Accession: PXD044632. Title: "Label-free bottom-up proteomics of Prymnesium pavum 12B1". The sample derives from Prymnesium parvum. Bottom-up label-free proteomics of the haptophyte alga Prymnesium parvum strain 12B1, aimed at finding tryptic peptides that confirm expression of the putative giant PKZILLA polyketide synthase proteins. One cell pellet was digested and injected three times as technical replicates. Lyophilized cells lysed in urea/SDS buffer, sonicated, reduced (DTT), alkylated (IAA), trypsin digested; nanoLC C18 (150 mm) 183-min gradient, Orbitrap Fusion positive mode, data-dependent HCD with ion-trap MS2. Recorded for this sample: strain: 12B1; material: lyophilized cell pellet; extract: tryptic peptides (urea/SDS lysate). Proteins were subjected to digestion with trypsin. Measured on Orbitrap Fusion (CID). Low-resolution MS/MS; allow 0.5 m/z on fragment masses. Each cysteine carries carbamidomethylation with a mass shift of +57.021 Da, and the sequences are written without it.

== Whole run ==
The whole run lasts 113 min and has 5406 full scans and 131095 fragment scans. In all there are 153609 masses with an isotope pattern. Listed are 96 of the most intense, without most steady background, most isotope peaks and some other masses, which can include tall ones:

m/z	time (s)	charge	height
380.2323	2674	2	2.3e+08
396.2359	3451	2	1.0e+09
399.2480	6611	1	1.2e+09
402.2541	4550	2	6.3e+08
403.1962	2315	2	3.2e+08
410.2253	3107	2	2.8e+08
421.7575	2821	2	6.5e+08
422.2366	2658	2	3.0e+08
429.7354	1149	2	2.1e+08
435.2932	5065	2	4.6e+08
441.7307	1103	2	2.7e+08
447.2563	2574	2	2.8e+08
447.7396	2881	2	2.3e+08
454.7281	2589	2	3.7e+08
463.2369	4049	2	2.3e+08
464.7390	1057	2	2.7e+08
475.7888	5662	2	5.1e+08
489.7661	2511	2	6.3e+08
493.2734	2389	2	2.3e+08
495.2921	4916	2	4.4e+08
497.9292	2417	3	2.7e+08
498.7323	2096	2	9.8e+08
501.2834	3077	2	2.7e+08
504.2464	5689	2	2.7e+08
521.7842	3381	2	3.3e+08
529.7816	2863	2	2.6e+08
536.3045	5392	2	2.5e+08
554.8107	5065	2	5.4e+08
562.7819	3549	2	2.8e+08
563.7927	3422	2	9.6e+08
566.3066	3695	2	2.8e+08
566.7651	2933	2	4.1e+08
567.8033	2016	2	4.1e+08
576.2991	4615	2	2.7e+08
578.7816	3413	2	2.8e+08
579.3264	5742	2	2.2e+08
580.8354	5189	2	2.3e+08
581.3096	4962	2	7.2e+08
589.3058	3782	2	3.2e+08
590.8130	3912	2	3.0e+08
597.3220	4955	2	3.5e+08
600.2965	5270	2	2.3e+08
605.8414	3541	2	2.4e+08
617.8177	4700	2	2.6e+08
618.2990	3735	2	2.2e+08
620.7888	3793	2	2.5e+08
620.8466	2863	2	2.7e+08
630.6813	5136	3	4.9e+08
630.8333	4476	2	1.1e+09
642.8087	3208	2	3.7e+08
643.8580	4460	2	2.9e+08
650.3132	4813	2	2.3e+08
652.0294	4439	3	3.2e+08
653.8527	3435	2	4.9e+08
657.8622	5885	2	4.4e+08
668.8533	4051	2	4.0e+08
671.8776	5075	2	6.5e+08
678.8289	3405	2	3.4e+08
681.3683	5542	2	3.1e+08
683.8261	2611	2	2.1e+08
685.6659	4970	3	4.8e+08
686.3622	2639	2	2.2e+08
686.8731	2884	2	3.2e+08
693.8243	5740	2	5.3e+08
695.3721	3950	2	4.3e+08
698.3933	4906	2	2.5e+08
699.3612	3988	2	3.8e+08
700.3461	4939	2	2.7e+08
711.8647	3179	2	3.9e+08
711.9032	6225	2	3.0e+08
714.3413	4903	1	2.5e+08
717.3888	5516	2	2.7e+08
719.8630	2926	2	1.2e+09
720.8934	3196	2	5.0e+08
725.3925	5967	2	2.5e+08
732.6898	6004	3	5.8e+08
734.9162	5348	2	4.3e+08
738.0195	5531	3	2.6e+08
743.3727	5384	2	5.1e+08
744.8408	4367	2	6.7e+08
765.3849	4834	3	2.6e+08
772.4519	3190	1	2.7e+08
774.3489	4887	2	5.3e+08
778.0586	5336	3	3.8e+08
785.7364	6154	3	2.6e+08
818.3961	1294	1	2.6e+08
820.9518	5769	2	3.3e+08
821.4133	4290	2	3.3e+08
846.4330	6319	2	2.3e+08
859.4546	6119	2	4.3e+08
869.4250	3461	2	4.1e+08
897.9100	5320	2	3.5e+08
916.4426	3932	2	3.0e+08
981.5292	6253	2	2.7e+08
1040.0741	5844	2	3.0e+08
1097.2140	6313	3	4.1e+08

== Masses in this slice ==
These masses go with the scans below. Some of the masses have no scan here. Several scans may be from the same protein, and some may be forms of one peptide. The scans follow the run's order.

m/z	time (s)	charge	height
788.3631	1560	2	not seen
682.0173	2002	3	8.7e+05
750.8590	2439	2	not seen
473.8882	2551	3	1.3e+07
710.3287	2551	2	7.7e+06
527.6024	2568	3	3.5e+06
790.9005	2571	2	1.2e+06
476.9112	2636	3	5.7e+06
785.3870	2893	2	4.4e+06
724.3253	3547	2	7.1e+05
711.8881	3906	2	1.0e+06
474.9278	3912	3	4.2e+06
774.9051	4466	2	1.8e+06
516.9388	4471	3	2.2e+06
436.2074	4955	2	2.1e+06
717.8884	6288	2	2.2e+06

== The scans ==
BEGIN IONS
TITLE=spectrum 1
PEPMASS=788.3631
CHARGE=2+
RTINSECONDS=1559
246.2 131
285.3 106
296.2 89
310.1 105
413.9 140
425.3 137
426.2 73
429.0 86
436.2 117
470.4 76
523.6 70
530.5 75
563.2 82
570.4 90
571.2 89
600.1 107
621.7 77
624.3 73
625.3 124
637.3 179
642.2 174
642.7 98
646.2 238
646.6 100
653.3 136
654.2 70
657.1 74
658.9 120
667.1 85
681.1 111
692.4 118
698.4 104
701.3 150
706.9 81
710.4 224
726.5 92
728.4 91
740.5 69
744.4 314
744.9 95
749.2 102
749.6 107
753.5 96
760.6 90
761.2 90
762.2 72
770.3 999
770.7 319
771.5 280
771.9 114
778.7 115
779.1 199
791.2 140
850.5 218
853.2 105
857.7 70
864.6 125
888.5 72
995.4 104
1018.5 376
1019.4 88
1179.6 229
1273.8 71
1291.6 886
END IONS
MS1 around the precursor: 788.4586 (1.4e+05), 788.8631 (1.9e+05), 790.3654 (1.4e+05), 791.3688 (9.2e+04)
Marked peaks:
* 1291.6 = y12
* 710.4 = y13(2+)
* 850.5 = y8
* 246.2 = y2
* 692.4 = y6
* 285.3 = b3
* 995.4 = b10-18
* 749.2 = y7
* 646.6 = y12(2+)
* 726.5 = b7
* 563.2 = y5
* 1273.8 = y12-18
Proposed peptides:
1) GVQPNTETGESETAR, 0.98
From: ATP-dependent RNA helicase (AB1Y20_017383, A0AB34JL45)

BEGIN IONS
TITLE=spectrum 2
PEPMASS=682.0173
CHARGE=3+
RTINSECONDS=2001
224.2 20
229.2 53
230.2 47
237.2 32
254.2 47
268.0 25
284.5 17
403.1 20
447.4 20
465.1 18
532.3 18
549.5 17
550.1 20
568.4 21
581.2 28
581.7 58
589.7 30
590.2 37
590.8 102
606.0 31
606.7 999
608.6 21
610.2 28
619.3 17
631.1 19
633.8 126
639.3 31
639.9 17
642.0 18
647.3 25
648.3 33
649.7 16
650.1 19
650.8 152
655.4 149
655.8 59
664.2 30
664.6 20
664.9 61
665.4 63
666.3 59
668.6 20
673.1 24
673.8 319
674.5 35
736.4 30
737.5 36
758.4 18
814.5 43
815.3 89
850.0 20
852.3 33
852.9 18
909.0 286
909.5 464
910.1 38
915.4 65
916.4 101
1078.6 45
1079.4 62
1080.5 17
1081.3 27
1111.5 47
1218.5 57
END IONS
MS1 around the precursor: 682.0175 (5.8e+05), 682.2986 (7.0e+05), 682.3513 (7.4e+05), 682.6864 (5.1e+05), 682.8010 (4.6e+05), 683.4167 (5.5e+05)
Marked peaks: none made
Proposed peptides: no peptide assigned

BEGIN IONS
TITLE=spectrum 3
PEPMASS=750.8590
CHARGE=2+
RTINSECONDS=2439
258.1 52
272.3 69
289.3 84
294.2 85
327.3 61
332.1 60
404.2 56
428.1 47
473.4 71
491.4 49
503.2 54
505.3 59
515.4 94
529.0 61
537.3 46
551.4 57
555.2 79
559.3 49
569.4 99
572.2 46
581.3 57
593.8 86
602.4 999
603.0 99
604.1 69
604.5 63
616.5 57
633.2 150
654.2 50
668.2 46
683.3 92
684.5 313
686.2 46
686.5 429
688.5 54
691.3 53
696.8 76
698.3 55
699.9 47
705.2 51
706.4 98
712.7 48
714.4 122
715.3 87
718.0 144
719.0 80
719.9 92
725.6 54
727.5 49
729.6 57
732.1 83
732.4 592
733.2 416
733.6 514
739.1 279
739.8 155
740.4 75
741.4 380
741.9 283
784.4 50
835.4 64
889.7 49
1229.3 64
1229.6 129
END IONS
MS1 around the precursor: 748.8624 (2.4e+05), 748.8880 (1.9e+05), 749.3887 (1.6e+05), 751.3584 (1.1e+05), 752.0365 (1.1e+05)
Marked peaks: none made
Proposed peptides: unknown

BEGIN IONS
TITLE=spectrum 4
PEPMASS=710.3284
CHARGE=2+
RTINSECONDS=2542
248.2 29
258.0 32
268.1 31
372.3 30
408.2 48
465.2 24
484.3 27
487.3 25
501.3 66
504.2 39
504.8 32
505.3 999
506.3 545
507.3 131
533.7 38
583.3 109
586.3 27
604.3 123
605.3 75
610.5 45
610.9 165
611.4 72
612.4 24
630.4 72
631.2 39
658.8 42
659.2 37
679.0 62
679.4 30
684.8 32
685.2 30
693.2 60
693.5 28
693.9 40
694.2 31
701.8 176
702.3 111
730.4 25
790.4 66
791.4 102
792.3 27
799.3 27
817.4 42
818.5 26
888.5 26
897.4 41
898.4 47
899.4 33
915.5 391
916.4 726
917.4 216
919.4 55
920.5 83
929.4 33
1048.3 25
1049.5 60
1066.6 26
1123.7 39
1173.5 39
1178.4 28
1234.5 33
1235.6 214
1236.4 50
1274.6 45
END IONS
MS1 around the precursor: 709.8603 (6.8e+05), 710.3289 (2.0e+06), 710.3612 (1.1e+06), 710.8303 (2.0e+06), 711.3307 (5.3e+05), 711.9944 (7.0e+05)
Marked peaks:
* 505.3 = y4
* 915.5 = b8
* 604.3 = y5
* 702.3 = precursor-17(2+)
* 630.4 = b6
* 501.3 = b5
* 790.4 = y6
* 919.4 = y7
* 408.2 = y3
* 898.4 = b8-17
* 897.4 = b8-18
* 631.2 = b6 M+1
* 1234.5 = y10
* 899.4 = b8-17 M+1
* 372.3 = b4
* 248.2 = y2
* 484.3 = b5-17
* 799.3 = b7-17
* 586.3 = y5-18
* 487.3 = y4-18
Proposed peptides:
1) GKGEEEWVPCTK, 0.99
From: Small ribosomal subunit protein uS5 (AB1Y20_004069, A0AB34J8R8)

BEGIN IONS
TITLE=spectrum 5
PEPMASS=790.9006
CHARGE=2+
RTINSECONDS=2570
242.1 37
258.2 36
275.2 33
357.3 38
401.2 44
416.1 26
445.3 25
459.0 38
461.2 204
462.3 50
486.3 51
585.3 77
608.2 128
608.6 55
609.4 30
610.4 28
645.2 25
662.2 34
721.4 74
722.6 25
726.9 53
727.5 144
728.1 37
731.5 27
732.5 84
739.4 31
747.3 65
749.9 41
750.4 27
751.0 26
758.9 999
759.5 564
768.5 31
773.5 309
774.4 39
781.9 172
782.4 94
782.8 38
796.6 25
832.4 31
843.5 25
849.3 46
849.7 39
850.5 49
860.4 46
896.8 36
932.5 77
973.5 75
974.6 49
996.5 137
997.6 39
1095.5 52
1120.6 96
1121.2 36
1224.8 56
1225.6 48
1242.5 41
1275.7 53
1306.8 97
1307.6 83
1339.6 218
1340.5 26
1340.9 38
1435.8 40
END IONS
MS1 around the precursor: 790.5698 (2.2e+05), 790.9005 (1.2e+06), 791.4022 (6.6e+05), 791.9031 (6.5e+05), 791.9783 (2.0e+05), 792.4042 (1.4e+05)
Marked peaks:
* 1339.6 = y11
* 461.2 = y4
* 781.9 = precursor-18(2+)
* 996.5 = y8
* 608.2 = y5
* 1306.8 = b11
* 1120.6 = b9
* 732.5 = b6
* 1307.6 = b11 M+1
* 585.3 = b5
* 973.5 = b8
* 721.4 = y6
* 1095.5 = y9
* 486.3 = b4
* 462.3 = y4 M+1
* 974.6 = b8 M+1
* 860.4 = b7
* 997.6 = y8 M+1
* 242.1 = b2
* 258.2 = y2-17
* 275.2 = y2
* 1340.5 = y11 M+1
* 843.5 = b7-17
* 722.6 = y6 M+1
Proposed peptides:
1) LKDEVM[Oxidation]QIM[Oxidation]SVQK, 0.99
From: Small ribosomal subunit protein uS5 (AB1Y20_004069, A0AB34J8R8)

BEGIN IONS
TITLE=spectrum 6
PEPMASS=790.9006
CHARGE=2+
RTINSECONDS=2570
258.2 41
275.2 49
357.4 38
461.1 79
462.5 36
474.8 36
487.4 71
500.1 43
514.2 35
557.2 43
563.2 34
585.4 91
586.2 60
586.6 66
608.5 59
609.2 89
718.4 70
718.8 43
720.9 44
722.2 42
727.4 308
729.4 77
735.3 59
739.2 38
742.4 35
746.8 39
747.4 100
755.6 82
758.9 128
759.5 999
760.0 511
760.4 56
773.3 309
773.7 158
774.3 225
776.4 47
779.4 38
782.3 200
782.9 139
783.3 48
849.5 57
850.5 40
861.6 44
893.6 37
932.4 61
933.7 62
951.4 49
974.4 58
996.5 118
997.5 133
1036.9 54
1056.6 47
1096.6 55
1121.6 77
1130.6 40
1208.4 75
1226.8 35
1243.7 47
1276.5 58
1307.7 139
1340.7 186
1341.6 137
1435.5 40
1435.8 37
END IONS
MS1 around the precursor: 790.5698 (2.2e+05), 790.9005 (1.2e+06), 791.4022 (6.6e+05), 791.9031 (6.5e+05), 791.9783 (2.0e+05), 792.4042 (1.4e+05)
The same precursor as scan 5 and at about the same time. Shared peaks include that scan's b5, y2, y4, y5 and y8.
Marked peaks:
* 996.5 = y8
* 585.4 = b5
* 461.1 = y4
* 608.5 = y5
* 849.5 = y7
* 275.2 = y2
* 258.2 = y2-17
* 850.5 = y7 M+1
Proposed peptides:
1) LKDEVM[Oxidation]QIM[Oxidation]SVQK, 0.90
From: Small ribosomal subunit protein uS5 (AB1Y20_004069, A0AB34J8R8)

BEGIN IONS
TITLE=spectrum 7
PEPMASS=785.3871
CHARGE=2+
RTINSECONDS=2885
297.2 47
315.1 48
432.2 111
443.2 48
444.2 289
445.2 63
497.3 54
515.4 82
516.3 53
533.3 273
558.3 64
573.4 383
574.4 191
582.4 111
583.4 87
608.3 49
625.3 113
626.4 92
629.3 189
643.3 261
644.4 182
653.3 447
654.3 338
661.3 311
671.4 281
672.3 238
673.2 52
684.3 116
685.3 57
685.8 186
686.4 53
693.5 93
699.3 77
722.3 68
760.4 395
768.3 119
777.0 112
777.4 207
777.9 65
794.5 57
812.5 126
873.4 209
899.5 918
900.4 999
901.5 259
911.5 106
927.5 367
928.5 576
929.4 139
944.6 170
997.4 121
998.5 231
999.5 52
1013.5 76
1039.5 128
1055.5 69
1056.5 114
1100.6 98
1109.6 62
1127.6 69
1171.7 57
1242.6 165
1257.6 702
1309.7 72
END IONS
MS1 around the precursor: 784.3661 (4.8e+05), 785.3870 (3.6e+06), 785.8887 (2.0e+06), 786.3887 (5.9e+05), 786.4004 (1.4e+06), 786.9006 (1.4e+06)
Marked peaks:
* 573.4 = y5
* 927.5 = y8
* 643.3 = b7
* 574.4 = y5 M+1
* 812.5 = y7-18
* 997.4 = b10
* 684.3 = y6-17
* 625.3 = b7-18
* 515.4 = b6
* 1055.5 = y9
* 722.3 = b8-18
* 497.3 = b6-18
Proposed peptides:
1) SLGAGEQPEQPTIDK, 0.90
From: Signal recognition particle SRP54 subunit M-domain domain-containing protein (AB1Y20_016434, A0AB34ICQ4)

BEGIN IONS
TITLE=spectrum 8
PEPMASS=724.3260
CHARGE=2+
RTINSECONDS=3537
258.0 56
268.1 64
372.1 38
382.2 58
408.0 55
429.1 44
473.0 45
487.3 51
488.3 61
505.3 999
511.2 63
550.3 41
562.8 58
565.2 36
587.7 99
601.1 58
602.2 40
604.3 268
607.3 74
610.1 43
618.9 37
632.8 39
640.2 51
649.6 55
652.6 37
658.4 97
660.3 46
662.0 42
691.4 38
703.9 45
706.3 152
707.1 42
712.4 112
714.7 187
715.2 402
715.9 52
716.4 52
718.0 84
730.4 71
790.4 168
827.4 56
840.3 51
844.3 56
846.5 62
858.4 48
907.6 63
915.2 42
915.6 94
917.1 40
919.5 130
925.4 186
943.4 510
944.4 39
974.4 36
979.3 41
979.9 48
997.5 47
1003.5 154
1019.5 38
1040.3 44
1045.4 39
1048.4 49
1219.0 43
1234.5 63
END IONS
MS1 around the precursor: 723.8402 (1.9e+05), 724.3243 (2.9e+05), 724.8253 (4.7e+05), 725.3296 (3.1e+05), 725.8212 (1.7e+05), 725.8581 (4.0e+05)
Relative to scan 4, this peptide measures about 28.00 Da heavier. Recurring here: scan 4's y4, y5, y6, y7 and y10. Moved by the same mass: that scan's b6 to 658.4, b8 to 943.4.
Marked peaks:
* 505.3 = y4
* 943.4 = b8
* 715.2 = precursor-18(2+)
* 604.3 = y5
* 925.4 = b8-18
* 790.4 = y6
* 919.5 = y7
* 658.4 = b6
* 1234.5 = y10
* 511.2 = b5-18
* 488.3 = y4-17
* 382.2 = b4-18
* 844.3 = b7
* 827.4 = b7-17
* 640.2 = b6-18
* 487.3 = y4-18
* 944.4 = b8 M+1
* 372.1 = a4
Proposed peptides:
1) [Formyl]-GKGEEEWVPCTK, 0.85
From: Small ribosomal subunit protein uS5 (AB1Y20_004069, A0AB34J8R8)

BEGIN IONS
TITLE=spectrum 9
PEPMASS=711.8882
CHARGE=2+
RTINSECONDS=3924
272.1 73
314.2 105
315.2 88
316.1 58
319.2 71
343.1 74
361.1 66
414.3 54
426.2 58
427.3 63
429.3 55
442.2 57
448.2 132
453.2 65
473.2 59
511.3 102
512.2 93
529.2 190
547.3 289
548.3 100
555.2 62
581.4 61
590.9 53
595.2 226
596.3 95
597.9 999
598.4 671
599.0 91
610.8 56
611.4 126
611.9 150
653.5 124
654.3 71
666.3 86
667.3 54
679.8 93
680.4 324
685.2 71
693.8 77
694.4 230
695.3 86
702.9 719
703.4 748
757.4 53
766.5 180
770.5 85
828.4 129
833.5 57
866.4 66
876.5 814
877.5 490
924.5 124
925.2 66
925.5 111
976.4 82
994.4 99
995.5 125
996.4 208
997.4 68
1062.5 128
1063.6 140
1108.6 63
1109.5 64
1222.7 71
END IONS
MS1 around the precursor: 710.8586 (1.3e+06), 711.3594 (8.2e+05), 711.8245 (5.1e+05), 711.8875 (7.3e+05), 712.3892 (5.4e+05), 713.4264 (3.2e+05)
Marked peaks:
* 597.9 = y12(2+)
* 702.9 = precursor-18(2+)
* 766.5 = y8
* 653.5 = y7
* 770.5 = b7
* 272.1 = y3-17
* 866.4 = b9-18
* 473.2 = b4
* 426.2 = y4
Proposed peptides:
1) EVPM[Oxidation]AILGGIHAAK, 0.90
From: Small ribosomal subunit protein uS5 (AB1Y20_004069, A0AB34J8R8)

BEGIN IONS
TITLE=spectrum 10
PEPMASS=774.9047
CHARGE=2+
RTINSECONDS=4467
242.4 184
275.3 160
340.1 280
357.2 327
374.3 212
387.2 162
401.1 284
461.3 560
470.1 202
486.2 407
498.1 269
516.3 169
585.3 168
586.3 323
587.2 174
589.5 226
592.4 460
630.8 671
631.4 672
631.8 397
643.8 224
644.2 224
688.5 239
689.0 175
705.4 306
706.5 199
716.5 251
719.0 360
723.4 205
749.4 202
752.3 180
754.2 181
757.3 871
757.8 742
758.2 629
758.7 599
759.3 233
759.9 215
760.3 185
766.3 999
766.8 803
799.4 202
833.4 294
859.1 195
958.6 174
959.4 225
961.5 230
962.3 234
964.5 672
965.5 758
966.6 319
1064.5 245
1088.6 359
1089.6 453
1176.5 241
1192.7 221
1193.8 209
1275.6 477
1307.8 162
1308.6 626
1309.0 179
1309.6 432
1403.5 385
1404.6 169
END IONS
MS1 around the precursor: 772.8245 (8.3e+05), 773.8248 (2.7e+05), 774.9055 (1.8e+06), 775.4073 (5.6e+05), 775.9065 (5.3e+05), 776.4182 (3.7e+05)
Against scan 5, the neutral mass is about 31.99 Da lighter. Recurring here: scan 5's b4, b5, y2 and y4. Moved by the same mass: that scan's b9 to 1088.6, y8 to 964.5.
Marked peaks:
* 964.5 = y8
* 461.3 = y4
* 592.4 = y5
* 486.2 = b4
* 1088.6 = b9
* 357.2 = b3
* 705.4 = y6
* 833.4 = y7
* 340.1 = b3-17
* 716.5 = b6
* 1192.7 = y10
* 374.3 = y3
* 1193.8 = y10 M+1
* 585.3 = b5
* 275.3 = y2
Proposed peptides:
1) LKDEVMQIMSVQK, 0.99
From: Small ribosomal subunit protein uS5 (AB1Y20_004069, A0AB34J8R8)

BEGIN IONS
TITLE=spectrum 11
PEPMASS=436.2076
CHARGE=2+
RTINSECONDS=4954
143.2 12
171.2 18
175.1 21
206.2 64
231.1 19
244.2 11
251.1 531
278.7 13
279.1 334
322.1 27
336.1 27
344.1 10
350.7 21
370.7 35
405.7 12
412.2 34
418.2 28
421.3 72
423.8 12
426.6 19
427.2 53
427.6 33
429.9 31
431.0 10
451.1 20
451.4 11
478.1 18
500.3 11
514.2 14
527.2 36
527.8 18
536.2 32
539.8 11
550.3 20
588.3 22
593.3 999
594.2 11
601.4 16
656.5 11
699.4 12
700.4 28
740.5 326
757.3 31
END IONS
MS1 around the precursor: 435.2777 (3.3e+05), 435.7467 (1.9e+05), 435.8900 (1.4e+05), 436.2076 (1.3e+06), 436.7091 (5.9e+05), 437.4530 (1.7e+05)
Marked peaks:
* 593.3 = y5
* 251.1 = a2
* 279.1 = b2
* 740.5 = y6
* 421.3 = y3
* 427.2 = precursor-18(2+)
* 370.7 = y6(2+)
* 536.2 = y4
* 322.1 = y2
* 336.1 = b3
* 175.1 = y1
* 451.1 = b4
* 594.2 = y5 M+1
Proposed peptides:
1) MFGDVFR, 0.99
From: Signal recognition particle SRP54 subunit M-domain domain-containing protein (AB1Y20_016434, A0AB34ICQ4)

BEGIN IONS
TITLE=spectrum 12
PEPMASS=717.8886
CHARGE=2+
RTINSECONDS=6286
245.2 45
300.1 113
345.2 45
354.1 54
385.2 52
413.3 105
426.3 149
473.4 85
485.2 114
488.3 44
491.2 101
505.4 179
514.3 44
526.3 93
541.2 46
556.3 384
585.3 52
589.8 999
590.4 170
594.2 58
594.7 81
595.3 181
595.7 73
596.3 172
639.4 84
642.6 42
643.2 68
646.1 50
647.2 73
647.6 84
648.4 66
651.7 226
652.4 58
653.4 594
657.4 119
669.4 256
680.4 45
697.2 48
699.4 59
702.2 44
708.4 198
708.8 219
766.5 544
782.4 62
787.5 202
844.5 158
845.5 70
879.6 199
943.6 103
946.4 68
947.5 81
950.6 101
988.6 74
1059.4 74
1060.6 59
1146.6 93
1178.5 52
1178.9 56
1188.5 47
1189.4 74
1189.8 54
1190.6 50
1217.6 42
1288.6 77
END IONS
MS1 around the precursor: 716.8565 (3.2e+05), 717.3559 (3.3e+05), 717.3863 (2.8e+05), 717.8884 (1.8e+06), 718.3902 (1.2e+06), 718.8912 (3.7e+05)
Against scan 9, the neutral mass is about 12.00 Da heavier. Recurring here: that scan's y4, y7 and y8. Moved by the same mass: scan 9's b4 to 485.2, b7 to 782.4.
Marked peaks:
* 589.8 = y12(2+)
* 653.4 = y7
* 766.5 = y8
* 556.3 = b5
* 669.4 = b6
* 708.8 = precursor-18(2+)
* 879.6 = y9
* 596.3 = y6
* 426.3 = y4
* 485.2 = b4
* 950.6 = y10
* 1146.6 = b11
* 639.4 = y13(2+)
* 1288.6 = b13
* 782.4 = b7
* 652.4 = b6-17
* 354.1 = b3
* 541.2 = y11(2+)
* 1217.6 = b12
Proposed peptides:
1) [Formyl]-EVPMAILGGIHAAK, 0.90
From: Small ribosomal subunit protein uS5 (AB1Y20_004069, A0AB34J8R8)

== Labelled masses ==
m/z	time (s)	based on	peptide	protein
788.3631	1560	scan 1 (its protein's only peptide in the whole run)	GVQPNTETGESETAR	ATP-dependent RNA helicase (A0AB34JL45) (rests on one peptide)
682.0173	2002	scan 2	unknown	-
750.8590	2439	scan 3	unknown	-
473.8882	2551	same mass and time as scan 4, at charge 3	GKGEEEWVPCTK	Small ribosomal subunit protein uS5 (A0AB34J8R8)
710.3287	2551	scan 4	GKGEEEWVPCTK	Small ribosomal subunit protein uS5 (A0AB34J8R8)
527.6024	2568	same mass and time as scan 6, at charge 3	LKDEVM[Oxidation]QIM[Oxidation]SVQK	Small ribosomal subunit protein uS5 (A0AB34J8R8)
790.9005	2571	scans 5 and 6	LKDEVM[Oxidation]QIM[Oxidation]SVQK	Small ribosomal subunit protein uS5 (A0AB34J8R8)
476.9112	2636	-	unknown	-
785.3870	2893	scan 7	SLGAGEQPEQPTIDK	Signal recognition particle SRP54 subunit M-domain domain-containing protein (A0AB34ICQ4)
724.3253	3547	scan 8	[Formyl]-GKGEEEWVPCTK	Small ribosomal subunit protein uS5 (A0AB34J8R8)
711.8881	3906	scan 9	EVPM[Oxidation]AILGGIHAAK	Small ribosomal subunit protein uS5 (A0AB34J8R8)
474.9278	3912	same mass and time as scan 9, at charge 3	EVPM[Oxidation]AILGGIHAAK	Small ribosomal subunit protein uS5 (A0AB34J8R8)
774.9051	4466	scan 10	LKDEVMQIMSVQK	Small ribosomal subunit protein uS5 (A0AB34J8R8)
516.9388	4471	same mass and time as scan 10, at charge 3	LKDEVMQIMSVQK	Small ribosomal subunit protein uS5 (A0AB34J8R8)
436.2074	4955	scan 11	MFGDVFR	Signal recognition particle SRP54 subunit M-domain domain-containing protein (A0AB34ICQ4)
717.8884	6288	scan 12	[Formyl]-EVPMAILGGIHAAK	Small ribosomal subunit protein uS5 (A0AB34J8R8)

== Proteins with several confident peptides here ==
- Scans 4, 5, 6, 8, 9, 10 and 12: 3 peptides of Small ribosomal subunit protein uS5 (AB1Y20_004069, A0AB34J8R8). These scans cover residues 42-53, 90-102 and 134-147 of its 285 residues.
- Scans 7 and 11: 2 peptides of Signal recognition particle SRP54 subunit M-domain domain-containing protein (AB1Y20_016434, A0AB34ICQ4). These scans cover residues 52-58 and 66-80 of its 246 residues.